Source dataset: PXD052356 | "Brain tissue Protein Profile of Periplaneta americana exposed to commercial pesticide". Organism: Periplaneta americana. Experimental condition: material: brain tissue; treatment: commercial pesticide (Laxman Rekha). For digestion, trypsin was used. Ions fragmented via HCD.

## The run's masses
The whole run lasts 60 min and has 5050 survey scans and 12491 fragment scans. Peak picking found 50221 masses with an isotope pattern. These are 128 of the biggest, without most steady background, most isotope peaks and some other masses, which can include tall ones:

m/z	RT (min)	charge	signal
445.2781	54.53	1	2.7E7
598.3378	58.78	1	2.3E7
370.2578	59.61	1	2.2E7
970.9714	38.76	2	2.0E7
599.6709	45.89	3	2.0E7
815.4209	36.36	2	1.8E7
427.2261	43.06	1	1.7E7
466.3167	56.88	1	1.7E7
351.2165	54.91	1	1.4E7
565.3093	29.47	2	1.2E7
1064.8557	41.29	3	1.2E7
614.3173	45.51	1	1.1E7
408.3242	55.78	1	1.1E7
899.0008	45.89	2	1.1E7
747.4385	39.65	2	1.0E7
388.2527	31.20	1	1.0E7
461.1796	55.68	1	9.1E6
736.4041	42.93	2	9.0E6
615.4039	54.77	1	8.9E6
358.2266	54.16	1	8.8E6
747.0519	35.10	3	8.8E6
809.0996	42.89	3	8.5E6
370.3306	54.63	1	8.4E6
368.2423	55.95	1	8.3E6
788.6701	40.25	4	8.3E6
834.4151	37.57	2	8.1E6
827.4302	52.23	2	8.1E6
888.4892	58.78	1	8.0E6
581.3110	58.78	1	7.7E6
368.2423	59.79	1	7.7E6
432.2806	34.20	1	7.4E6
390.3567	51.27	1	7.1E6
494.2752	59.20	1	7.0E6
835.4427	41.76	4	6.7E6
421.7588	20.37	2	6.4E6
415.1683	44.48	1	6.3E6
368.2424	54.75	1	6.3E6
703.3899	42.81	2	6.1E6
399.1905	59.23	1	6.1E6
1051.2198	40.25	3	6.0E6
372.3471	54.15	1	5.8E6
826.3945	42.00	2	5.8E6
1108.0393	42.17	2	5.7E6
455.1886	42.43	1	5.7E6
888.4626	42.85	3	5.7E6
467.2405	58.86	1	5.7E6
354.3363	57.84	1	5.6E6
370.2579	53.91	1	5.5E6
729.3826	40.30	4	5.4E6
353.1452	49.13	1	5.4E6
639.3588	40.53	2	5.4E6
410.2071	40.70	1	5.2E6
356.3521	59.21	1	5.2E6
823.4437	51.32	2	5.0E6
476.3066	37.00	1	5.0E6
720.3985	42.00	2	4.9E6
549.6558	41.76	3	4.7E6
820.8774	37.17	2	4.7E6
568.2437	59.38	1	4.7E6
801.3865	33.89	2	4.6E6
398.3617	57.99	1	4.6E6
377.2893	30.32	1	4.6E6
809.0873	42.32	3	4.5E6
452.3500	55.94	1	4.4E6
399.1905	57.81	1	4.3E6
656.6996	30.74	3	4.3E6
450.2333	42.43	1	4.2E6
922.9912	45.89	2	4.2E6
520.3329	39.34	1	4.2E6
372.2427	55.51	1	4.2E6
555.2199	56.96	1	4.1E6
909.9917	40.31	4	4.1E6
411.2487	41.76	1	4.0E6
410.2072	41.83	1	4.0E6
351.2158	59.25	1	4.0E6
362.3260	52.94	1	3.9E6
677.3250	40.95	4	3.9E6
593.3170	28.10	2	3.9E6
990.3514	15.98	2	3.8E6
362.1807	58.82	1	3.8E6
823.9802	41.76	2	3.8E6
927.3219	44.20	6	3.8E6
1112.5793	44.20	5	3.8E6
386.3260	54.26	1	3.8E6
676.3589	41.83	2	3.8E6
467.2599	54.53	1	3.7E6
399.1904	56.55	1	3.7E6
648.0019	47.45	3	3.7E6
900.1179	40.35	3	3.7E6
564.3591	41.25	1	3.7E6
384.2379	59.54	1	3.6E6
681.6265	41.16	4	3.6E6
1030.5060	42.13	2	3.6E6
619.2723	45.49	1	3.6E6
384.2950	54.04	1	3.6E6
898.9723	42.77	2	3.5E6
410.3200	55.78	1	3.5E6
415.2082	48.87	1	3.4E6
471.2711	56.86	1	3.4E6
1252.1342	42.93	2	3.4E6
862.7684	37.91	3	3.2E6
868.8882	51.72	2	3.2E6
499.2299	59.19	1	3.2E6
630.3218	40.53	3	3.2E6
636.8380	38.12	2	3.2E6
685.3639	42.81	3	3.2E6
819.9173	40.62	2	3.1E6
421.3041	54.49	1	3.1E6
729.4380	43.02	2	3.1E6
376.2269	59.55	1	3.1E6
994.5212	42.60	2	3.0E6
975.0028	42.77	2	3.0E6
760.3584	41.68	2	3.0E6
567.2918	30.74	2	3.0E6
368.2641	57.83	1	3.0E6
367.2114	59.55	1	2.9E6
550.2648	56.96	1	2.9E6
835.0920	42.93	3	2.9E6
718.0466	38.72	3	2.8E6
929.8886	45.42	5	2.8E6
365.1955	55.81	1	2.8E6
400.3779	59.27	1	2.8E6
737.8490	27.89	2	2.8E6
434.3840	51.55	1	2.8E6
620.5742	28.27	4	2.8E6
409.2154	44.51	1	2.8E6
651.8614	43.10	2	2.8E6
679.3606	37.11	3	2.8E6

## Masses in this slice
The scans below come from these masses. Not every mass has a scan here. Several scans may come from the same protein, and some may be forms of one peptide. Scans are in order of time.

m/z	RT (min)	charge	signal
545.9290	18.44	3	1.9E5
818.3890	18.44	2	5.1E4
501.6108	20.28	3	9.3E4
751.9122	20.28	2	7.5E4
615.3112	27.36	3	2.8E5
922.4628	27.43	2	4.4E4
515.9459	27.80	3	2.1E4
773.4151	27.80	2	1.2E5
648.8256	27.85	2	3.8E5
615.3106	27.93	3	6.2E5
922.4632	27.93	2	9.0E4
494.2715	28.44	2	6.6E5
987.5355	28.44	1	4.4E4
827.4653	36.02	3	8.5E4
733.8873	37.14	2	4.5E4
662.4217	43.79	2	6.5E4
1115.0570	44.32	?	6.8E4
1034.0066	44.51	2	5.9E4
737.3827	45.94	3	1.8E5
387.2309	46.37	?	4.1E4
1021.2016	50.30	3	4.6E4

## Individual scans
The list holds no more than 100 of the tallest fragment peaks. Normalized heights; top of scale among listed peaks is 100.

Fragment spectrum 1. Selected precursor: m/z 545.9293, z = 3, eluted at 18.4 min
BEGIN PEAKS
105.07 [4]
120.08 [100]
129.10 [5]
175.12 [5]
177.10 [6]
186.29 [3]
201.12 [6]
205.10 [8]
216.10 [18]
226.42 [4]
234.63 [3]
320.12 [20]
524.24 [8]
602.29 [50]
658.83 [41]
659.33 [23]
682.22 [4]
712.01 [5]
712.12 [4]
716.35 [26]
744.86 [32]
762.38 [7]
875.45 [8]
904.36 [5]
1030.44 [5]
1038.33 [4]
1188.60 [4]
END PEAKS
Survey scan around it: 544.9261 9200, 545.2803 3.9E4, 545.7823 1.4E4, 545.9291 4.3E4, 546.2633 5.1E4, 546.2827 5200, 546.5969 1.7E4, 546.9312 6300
Best hit: FGDIGVENTEENRR
Confidence: high
Next best: none in contention
Protein: Fructose-bisphosphate aldolase (A0A2P0XIZ4)
What each peak is: immonium F (120.08); y1 (175.12); a2 (177.10); b2 (205.10); NT internal (216.10); b3 (320.12); y8^2 (524.24); y10^2 (602.29); y11^2 (658.83); y12^2 (716.35); y13^2 (744.86)

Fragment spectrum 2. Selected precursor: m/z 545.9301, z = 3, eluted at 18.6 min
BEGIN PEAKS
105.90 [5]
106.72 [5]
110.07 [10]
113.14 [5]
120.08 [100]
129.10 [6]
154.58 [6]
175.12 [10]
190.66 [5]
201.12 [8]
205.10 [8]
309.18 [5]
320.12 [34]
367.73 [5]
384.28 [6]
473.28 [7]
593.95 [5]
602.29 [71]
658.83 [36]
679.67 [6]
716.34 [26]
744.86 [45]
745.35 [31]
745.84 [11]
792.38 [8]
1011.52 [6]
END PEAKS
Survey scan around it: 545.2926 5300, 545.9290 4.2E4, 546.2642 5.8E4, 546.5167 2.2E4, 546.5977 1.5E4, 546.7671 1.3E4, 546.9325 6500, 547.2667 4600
Same precursor as scan 1 and at about the same time. The peaks in common include that scan's b2, b3, y1, y10^2, y11^2, y12^2 and y13^2.
Best hit: FGDIGVENTEENRR
Confidence: high
Next best: none in contention
Protein: Fructose-bisphosphate aldolase (A0A2P0XIZ4)
What each peak is: immonium F (120.08); y1 (175.12); b2 (205.10); b3 (320.12); y10^2 (602.29); y11^2 (658.83); y12^2 (716.34); y13^2 (744.86)

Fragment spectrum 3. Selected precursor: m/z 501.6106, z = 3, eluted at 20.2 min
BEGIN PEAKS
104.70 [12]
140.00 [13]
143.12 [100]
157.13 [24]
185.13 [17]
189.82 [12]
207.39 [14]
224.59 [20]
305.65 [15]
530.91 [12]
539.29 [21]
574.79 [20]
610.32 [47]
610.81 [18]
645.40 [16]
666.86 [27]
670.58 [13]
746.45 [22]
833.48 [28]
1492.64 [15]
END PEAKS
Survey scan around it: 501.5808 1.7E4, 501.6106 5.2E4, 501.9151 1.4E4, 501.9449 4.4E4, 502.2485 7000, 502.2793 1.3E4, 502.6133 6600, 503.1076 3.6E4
Best hit: GILAADESTATIGKR
Confidence: very high
Next best: none in contention
Protein: Fructose-bisphosphate aldolase (A0A2P0XIZ4)
What each peak is: a2 (143.12); LA-28 internal (157.13); LA internal (185.13); y10^2 (539.29); y11^2 (574.79); y12^2 (610.32); y6 (645.40); y13^2 (666.86); y7 (746.45); y8 (833.48)

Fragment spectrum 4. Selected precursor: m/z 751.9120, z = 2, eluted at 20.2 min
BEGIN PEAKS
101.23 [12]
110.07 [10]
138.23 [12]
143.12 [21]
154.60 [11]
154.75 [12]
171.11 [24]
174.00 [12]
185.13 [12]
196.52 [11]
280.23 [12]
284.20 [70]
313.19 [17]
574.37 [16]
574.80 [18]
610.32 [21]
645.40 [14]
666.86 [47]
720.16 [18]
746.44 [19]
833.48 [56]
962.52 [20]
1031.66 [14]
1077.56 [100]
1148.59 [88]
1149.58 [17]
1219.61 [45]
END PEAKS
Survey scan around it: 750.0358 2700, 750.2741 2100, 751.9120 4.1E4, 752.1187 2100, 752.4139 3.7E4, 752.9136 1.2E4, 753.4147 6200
Same neutral mass as scan 3, in a different charge state and at about the same time. The peaks in common include scan 3's y6, y7, y8, y11^2, y12^2 and y13^2.
Best hit: GILAADESTATIGKR
Confidence: very high
Next best: none in contention
Protein: Fructose-bisphosphate aldolase (A0A2P0XIZ4)
What each peak is: a2 (143.12); b2 (171.11); LA internal (185.13); b3 (284.20); y5 (574.37); y11^2 (574.80); y12^2 (610.32); y6 (645.40); y13^2 (666.86); y7 (746.44); y8 (833.48); y9 (962.52); y10 (1077.56); y11 (1148.59); y12 (1219.61)

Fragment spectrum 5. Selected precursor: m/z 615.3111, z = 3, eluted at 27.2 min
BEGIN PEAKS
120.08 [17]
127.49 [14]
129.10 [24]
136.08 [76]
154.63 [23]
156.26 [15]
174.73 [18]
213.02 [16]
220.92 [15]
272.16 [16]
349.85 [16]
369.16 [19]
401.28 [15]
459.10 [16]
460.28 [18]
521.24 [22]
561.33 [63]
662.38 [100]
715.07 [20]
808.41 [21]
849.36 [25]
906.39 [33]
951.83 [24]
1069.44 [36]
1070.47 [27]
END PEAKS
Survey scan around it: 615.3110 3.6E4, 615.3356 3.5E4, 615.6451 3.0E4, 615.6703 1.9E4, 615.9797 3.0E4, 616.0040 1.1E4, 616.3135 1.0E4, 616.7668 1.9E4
Best hit: LYDREGN[+0.9840]GYITTATLR
Confidence: high
Next best: none in contention
Protein: Putative Per a 6 isoallergen (A0A2P0XIY8)
What each peak is: immonium Y (136.08); y5-18^2 (272.16); y4 (460.28); y5 (561.33); y6 (662.38); b7 (849.36); b8 (906.39); b9 (1069.44)

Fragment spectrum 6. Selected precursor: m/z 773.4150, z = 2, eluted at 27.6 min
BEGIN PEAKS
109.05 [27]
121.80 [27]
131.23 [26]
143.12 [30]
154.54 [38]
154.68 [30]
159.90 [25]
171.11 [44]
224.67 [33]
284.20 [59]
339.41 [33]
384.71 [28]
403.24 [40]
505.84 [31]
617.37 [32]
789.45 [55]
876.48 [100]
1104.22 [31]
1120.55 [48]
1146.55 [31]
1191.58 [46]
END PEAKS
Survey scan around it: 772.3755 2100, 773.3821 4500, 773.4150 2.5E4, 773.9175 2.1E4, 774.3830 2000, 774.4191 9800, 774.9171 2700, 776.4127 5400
Compared with scan 4, this peptide measures about 43.01 Da heavier. The peaks in common include that scan's b2 and b3. Shifted by that mass: that scan's y5 to 617.37, y7 to 789.45, y8 to 876.48, y10 to 1120.55, y11 to 1191.58.
Best hit: GILAADESTATIGK[+43.0058]R
Confidence: high
Next best: none in contention
Protein: Fructose-bisphosphate aldolase (A0A2P0XIZ4)
What each peak is: a2 (143.12); b2 (171.11); b3 (284.20); y3 (403.24); y5 (617.37); y7 (789.45); y8 (876.48); y10 (1120.55); y11 (1191.58)

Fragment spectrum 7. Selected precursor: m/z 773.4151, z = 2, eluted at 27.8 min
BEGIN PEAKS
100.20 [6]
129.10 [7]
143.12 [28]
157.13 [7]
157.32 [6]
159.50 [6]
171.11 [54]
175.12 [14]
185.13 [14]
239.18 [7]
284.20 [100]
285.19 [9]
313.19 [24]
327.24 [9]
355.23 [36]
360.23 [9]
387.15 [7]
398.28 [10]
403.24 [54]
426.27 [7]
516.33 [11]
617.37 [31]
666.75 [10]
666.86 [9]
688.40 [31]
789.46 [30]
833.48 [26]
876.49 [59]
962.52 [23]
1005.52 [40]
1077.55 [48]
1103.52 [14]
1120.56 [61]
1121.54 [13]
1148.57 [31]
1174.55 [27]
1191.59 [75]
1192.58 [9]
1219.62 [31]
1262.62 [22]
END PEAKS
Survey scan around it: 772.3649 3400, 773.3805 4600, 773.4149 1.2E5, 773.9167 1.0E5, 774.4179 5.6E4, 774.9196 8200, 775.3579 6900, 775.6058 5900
The same precursor as scan 6 and at about the same time. The peaks in common include scan 6's b2, b3, y3, y5, y7, y8, y10 and y11.
Best hit: GILAADESTATIGK[+43.0058]R
Confidence: high
Next best: none in contention
Protein: Fructose-bisphosphate aldolase (A0A2P0XIZ4)
What each peak is: a2 (143.12); LA-28 internal (157.13); b2 (171.11); y1 (175.12); LA internal (185.13); b3 (284.20); a4 (327.24); b4 (355.23); AADE internal (387.15); a5 (398.28); y3 (403.24); b5 (426.27); y4 (516.33); y5 (617.37); y6 (688.40); y7 (789.46); y8 (876.49); y9 (1005.52); y10-17 (1103.52); y10 (1120.56); y11 (1191.59); y12 (1262.62)

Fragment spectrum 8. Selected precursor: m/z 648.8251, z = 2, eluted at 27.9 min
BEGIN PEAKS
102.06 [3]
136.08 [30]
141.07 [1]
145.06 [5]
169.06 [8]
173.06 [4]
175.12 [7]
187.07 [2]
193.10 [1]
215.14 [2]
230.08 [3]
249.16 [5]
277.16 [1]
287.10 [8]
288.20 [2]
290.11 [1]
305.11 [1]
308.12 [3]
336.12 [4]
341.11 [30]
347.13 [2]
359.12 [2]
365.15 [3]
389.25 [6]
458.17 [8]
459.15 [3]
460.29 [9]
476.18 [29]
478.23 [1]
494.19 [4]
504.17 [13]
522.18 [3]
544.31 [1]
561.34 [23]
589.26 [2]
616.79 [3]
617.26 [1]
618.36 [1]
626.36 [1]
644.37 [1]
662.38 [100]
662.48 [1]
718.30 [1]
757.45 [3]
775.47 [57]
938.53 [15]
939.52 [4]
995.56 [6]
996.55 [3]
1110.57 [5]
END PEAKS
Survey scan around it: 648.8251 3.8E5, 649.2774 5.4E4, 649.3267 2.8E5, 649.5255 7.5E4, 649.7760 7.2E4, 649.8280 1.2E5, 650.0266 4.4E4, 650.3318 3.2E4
Compared with scan 5, this peptide measures about 547.28 Da lighter. The peaks in common include scan 5's y4, y5 and y6. Moved by the same mass: scan 5's b8 to 359.12 (b4 here).
Best hit: EGN[+0.9840]GYITTATLR
Confidence: very high
Next best: none in contention
Protein: Putative Per a 6 isoallergen (A0A2P0XIY8)
What each peak is: a1 (102.06); immonium Y (136.08); GN[+0.9840]-28 internal (145.06); b2-18 (169.06); GN[+0.9840] internal (173.06); y1 (175.12); b2 (187.07); IT internal (215.14); GN[+0.9840]G internal (230.08); YI-28 internal (249.16); YI internal (277.16); y2 (288.20); N[+0.9840]GY internal (336.12); b4-18 (341.11); b4 (359.12); y3 (389.25); y4 (460.29); a5 (494.19); b5-18 (504.17); b5 (522.18); y5-17 (544.31); y5 (561.34); b6-18 (617.26); y6-18 (644.37); y6 (662.38); b7-18 (718.30); y7-18 (757.45); y7 (775.47); y8 (938.53); y9 (995.56); y10 (1110.57)

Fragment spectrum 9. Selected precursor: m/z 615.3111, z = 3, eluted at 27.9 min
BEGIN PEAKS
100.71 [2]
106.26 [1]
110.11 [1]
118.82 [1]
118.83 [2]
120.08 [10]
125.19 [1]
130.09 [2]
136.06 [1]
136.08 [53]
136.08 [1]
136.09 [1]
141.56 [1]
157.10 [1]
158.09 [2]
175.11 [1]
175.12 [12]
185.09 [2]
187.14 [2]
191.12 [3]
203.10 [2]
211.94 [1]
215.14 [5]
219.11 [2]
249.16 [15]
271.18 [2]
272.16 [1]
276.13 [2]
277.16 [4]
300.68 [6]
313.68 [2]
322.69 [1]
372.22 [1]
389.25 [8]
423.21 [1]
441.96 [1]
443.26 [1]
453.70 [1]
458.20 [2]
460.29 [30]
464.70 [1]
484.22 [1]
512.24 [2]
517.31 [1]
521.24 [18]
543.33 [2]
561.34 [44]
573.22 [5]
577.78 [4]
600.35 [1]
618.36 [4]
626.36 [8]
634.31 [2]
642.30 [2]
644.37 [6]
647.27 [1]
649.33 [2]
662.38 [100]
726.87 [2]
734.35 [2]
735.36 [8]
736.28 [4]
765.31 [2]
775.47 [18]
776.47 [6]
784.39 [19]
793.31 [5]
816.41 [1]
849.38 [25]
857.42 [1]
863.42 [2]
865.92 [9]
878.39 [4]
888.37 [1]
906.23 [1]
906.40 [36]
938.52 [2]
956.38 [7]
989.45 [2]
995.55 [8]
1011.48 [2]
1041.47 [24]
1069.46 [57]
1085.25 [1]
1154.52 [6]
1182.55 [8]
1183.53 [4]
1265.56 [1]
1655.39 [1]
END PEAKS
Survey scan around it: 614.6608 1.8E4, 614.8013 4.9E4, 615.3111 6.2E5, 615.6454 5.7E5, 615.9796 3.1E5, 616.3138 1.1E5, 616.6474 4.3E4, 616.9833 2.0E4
Same precursor as scan 5. Recurring here: scan 5's b7, b8, b9, y4, y5 and y6.
Best hit: LYDREGN[+0.9840]GYITTATLR
Confidence: very high
Next best: none in contention
Protein: Putative Per a 6 isoallergen (A0A2P0XIY8)
What each peak is: immonium Y (136.08); y1-17 (158.09); TT-28 internal (175.11); y1 (175.12); TT-18 internal (185.09); IT-28 internal (187.14); TT internal (203.10); IT internal (215.14); a2 (249.16); y2-17 (271.18); y5-18^2 (272.16); b2 (277.16); y6-18^2 (322.69); y3-17 (372.22); y3 (389.25); y4-17 (443.26); b8^2 (453.70); DREG internal (458.20); y4 (460.29); y5-18 (543.33); y5 (561.34); b11^2 (642.30); y6-18 (644.37); y6 (662.38); y13^2 (726.87); b6 (734.35); y7 (775.47); y14^2 (784.39); b7 (849.38); y15-17^2 (857.42); y15^2 (865.92); b8-18 (888.37); b8 (906.40); y9 (995.55); a9 (1041.47); b9 (1069.46); b10 (1182.55)

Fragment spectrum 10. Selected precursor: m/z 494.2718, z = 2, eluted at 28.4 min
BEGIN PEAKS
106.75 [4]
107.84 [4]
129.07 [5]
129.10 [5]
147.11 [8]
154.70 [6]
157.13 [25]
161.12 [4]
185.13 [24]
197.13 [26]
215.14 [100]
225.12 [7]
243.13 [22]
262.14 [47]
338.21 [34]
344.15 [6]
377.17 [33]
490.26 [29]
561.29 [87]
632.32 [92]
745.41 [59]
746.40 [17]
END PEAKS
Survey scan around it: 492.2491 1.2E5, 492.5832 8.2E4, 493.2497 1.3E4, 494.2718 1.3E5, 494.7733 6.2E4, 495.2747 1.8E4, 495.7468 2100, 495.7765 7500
Best hit: EILAALDDK
Confidence: very high
Next best: none in contention
Protein: Putative Per a 6 isoallergen (A0A2P0XIY8)
What each peak is: y1-18 (129.10); y1 (147.11); LA-28 internal (157.13); LA internal (185.13); a2 (215.14); b2-18 (225.12); b2 (243.13); y2 (262.14); b3-18 (338.21); LDD internal (344.15); y3 (377.17); y4 (490.26); y5 (561.29); y6 (632.32); y7 (745.41)

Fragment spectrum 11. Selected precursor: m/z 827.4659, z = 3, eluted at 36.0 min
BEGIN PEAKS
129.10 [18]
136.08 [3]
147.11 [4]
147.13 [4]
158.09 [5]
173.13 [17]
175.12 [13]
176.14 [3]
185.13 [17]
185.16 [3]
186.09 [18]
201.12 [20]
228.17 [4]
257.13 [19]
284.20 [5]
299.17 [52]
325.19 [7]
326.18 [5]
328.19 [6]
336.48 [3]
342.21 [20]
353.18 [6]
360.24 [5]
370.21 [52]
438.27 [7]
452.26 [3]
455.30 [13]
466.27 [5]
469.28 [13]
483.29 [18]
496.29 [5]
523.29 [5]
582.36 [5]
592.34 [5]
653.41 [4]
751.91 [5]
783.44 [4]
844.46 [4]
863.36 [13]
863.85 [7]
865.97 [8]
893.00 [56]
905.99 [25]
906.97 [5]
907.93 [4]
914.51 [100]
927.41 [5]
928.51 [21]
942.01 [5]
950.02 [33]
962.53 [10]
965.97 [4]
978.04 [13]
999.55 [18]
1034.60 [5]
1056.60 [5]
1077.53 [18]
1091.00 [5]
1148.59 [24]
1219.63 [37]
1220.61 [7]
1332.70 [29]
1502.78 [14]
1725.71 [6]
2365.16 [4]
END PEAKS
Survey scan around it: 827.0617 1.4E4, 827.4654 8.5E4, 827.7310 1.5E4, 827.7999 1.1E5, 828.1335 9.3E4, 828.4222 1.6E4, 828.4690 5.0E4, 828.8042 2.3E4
Against scan 4, the neutral mass is about 977.57 Da heavier. The peaks in common include that scan's y9, y11 and y12.
Best hit: IANAIVAPGK[+43.0058]GILAADESTATIGKR
Confidence: high
Next best: none in contention
Protein: Fructose-bisphosphate aldolase (A0A2P0XIZ4)
What each peak is: y1-17 (158.09); y1 (175.12); b2 (185.13); AN internal (186.09); ANA internal (257.13); AIV internal (284.20); b3 (299.17); VAPG internal (325.19); PGK[+43.0058] internal (326.18); a4 (342.21); b4-17 (353.18); y3 (360.24); b4 (370.21); a5 (455.30); b5-17 (466.27); b5 (483.29); PGK[+43.0058]GI internal (496.29); b6 (582.36); b7 (653.41); y15^2 (751.91); y17^2 (865.97); y18-17^2 (905.99); y18^2 (914.51); y19^2 (950.02); y9 (962.53); y20^2 (999.55); y10 (1077.53); y11 (1148.59); y12 (1219.63); y13 (1332.70)

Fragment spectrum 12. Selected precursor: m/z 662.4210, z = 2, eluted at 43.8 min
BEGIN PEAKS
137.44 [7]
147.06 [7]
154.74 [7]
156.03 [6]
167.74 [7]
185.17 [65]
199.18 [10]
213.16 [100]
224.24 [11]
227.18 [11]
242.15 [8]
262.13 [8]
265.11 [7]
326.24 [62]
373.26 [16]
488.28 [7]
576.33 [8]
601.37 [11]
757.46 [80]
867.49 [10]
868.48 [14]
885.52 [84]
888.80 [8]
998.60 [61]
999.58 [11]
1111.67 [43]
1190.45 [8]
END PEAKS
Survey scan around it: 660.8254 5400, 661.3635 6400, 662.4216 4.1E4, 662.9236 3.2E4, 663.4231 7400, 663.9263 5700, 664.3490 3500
Best hit: LVLLQGVLDVVR
Confidence: very high
Next best: none in contention
Protein: 4-aminobutyrate aminotransferase, mitochondrial (ANN_20689, A0ABQ8SEF8)
What each peak is: a2 (185.17); LL-28 internal (199.18); b2 (213.16); LL internal (227.18); LQ internal (242.15); b3 (326.24); y3 (373.26); y4 (488.28); y5 (601.37); y7 (757.46); y8-17 (868.48); y8 (885.52); y9 (998.60)

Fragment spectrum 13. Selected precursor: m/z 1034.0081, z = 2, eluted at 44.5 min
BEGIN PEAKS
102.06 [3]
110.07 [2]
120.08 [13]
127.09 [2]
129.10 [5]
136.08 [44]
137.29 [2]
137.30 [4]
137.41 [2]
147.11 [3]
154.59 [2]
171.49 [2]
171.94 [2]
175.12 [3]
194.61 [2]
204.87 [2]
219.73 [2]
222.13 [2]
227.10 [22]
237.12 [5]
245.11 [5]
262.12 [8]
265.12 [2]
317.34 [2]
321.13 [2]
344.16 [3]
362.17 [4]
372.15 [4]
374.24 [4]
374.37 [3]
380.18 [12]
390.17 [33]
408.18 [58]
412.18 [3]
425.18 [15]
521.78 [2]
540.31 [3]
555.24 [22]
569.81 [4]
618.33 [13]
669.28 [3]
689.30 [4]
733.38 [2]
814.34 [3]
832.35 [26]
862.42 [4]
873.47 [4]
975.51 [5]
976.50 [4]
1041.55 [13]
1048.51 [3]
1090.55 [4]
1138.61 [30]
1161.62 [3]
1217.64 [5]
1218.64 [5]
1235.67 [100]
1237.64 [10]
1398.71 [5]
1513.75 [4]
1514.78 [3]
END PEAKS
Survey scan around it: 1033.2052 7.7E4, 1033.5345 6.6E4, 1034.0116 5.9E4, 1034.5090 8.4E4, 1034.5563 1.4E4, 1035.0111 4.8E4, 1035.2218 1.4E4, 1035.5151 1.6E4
Best hit: [+42.0106]-TTYFNYPPPALQEELNK
Confidence: very high
Next best: none in contention
Protein: Fructose-bisphosphate aldolase (A0A2P0XIZ4)
What each peak is: immonium E (102.06); immonium F (120.08); y1-18 (129.10); immonium Y (136.08); y1 (147.11); b2-18 (227.10); TY-28 internal (237.12); b2 (245.11); FN internal (262.12); TY internal (265.12); y3 (374.24); a3 (380.18); b3-18 (390.17); b3 (408.18); TYF internal (412.18); YFN internal (425.18); b4 (555.24); y10^2 (569.81); y11^2 (618.33); b5 (669.28); b6-18 (814.34); b6 (832.35); y7 (873.47); y9 (1041.55); y10 (1138.61); y11-18 (1217.64); y11-17 (1218.64); y11 (1235.67); y12 (1398.71)

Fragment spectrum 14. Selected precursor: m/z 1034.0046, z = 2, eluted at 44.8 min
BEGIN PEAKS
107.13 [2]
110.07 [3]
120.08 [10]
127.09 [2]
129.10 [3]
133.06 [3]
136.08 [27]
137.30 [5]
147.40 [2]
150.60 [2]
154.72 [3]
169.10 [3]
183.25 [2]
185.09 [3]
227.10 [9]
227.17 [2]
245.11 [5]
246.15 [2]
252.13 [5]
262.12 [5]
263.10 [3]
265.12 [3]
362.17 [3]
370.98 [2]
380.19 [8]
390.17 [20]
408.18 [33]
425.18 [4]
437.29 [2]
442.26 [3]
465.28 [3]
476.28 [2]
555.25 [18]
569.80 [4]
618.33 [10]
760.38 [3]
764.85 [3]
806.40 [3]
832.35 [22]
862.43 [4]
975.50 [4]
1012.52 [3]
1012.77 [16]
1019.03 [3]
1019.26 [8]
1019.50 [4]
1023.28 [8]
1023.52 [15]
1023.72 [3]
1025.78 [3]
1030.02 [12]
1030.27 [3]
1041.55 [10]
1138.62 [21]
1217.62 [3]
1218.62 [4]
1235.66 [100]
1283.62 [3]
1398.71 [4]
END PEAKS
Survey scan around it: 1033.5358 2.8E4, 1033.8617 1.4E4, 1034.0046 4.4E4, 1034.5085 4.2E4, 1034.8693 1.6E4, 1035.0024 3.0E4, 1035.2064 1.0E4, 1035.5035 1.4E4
Same precursor as scan 13 and at about the same time. Shared peaks include that scan's b4, b6, y9, y10, y10^2, y11, y11^2 and y12.
Best hit: [+42.0106]-TTYFNYPPPALQEELNK
Confidence: very high
Next best: none in contention
Protein: Fructose-bisphosphate aldolase (A0A2P0XIZ4)
What each peak is: immonium F (120.08); y1-18 (129.10); immonium Y (136.08); PA internal (169.10); b2-18 (227.10); b2 (245.11); FN internal (262.12); TY internal (265.12); a3 (380.19); b3-18 (390.17); b3 (408.18); YFN internal (425.18); PPPAL internal (476.28); b4 (555.25); y10^2 (569.80); y11^2 (618.33); y6 (760.38); b6 (832.35); y9 (1041.55); y10 (1138.62); y11-17 (1218.62); y11 (1235.66); y12 (1398.71)

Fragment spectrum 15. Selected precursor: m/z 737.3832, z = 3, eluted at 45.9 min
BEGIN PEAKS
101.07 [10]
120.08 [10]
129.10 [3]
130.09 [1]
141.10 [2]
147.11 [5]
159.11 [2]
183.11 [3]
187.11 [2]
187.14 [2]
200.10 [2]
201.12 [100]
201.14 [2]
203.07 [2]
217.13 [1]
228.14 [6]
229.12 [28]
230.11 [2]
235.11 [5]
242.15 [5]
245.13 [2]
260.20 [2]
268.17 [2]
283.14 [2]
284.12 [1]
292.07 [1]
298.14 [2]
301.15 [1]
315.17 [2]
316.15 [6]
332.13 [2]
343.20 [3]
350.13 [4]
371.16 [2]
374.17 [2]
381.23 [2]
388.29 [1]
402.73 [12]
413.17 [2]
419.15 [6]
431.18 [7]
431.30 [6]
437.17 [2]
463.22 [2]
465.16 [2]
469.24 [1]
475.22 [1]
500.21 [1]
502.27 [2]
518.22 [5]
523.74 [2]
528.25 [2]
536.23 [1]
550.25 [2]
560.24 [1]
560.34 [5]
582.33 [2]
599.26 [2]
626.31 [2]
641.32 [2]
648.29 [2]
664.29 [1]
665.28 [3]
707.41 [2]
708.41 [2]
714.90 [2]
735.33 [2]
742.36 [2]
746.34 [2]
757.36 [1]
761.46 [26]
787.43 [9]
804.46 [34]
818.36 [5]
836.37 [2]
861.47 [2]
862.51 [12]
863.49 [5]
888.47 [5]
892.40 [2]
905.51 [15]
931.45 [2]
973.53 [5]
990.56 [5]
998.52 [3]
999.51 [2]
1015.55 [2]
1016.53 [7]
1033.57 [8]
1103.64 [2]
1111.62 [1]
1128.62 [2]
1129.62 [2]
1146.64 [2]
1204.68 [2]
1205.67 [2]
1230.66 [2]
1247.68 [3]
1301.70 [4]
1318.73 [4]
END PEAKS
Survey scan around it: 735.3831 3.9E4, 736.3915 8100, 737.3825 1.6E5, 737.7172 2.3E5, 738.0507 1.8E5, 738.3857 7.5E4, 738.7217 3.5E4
Best hit: no confident match

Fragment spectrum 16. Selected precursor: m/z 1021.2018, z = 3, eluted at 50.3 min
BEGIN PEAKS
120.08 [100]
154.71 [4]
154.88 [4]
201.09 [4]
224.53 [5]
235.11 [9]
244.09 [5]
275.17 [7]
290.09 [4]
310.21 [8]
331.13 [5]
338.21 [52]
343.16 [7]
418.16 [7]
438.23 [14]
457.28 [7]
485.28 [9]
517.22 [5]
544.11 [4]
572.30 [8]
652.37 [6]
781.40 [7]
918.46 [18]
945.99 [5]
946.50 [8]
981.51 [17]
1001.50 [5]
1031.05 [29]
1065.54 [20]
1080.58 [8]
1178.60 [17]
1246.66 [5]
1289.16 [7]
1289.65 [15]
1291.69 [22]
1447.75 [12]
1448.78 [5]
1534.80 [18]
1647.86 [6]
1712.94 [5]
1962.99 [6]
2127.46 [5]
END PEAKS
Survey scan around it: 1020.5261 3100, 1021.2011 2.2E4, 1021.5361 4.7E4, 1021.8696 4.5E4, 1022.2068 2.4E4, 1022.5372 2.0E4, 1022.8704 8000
Best hit: [-17.0265]-QLLFSSDQVVAENISGVILFHETLYQK
Confidence: very high
Next best: none in contention
Protein: Fructose-bisphosphate aldolase (A0A2P0XIZ4)
What each peak is: immonium F (120.08); AE internal (201.09); FS internal (235.11); y2 (275.17); SSD internal (290.09); a3 (310.21); b3 (338.21); SSDQ internal (418.16); y3 (438.23); b4 (485.28); b5 (572.30); y5 (652.37); y6 (781.40); y7 (918.46); y16^2 (945.99); y17^2 (981.51); b9 (1001.50); y18^2 (1031.05); y8 (1065.54); y19^2 (1080.58); y9 (1178.60); y23^2 (1289.16); y23^2 13C (1289.65); y10 (1291.69); y13 (1534.80)

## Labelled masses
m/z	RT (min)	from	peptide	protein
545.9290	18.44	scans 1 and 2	FGDIGVENTEENRR	Fructose-bisphosphate aldolase (A0A2P0XIZ4)
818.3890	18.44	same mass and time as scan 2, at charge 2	FGDIGVENTEENRR	Fructose-bisphosphate aldolase (A0A2P0XIZ4)
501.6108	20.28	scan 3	GILAADESTATIGKR	Fructose-bisphosphate aldolase (A0A2P0XIZ4)
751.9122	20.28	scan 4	GILAADESTATIGKR	Fructose-bisphosphate aldolase (A0A2P0XIZ4)
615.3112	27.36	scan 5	LYDREGN[+0.9840]GYITTATLR	Putative Per a 6 isoallergen (A0A2P0XIY8)
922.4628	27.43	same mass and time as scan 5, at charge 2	LYDREGN[+0.9840]GYITTATLR	Putative Per a 6 isoallergen (A0A2P0XIY8)
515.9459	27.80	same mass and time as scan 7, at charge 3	GILAADESTATIGK[+43.0058]R	Fructose-bisphosphate aldolase (A0A2P0XIZ4)
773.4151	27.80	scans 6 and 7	GILAADESTATIGK[+43.0058]R	Fructose-bisphosphate aldolase (A0A2P0XIZ4)
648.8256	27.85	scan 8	EGN[+0.9840]GYITTATLR	Putative Per a 6 isoallergen (A0A2P0XIY8)
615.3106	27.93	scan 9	LYDREGN[+0.9840]GYITTATLR	Putative Per a 6 isoallergen (A0A2P0XIY8)
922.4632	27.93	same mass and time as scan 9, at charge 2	LYDREGN[+0.9840]GYITTATLR	Putative Per a 6 isoallergen (A0A2P0XIY8)
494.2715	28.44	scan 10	EILAALDDK	Putative Per a 6 isoallergen (A0A2P0XIY8)
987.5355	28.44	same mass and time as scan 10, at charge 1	EILAALDDK	Putative Per a 6 isoallergen (A0A2P0XIY8)
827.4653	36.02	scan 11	IANAIVAPGK[+43.0058]GILAADESTATIGKR	Fructose-bisphosphate aldolase (A0A2P0XIZ4)
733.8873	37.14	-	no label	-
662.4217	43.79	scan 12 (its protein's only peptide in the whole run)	LVLLQGVLDVVR	4-aminobutyrate aminotransferase, mitochondrial (A0ABQ8SEF8) (rests on one peptide)
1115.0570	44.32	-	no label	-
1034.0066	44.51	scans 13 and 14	[+42.0106]-TTYFNYPPPALQEELNK	Fructose-bisphosphate aldolase (A0A2P0XIZ4)
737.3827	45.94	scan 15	no label	-
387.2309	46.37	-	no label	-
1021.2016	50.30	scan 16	[-17.0265]-QLLFSSDQVVAENISGVILFHETLYQK	Fructose-bisphosphate aldolase (A0A2P0XIZ4)

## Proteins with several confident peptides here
- Scans 1, 2, 3, 4, 6, 7, 11, 13, 14 and 16: 5 peptides of Fructose-bisphosphate aldolase (A0A2P0XIZ4). These scans cover residues 2-57 and 61-87 of its 364 residues.
- Scans 5, 8, 9 and 10: 3 peptides of Putative Per a 6 isoallergen (A0A2P0XIY8). These scans cover residues 93-117 of its 150 residues.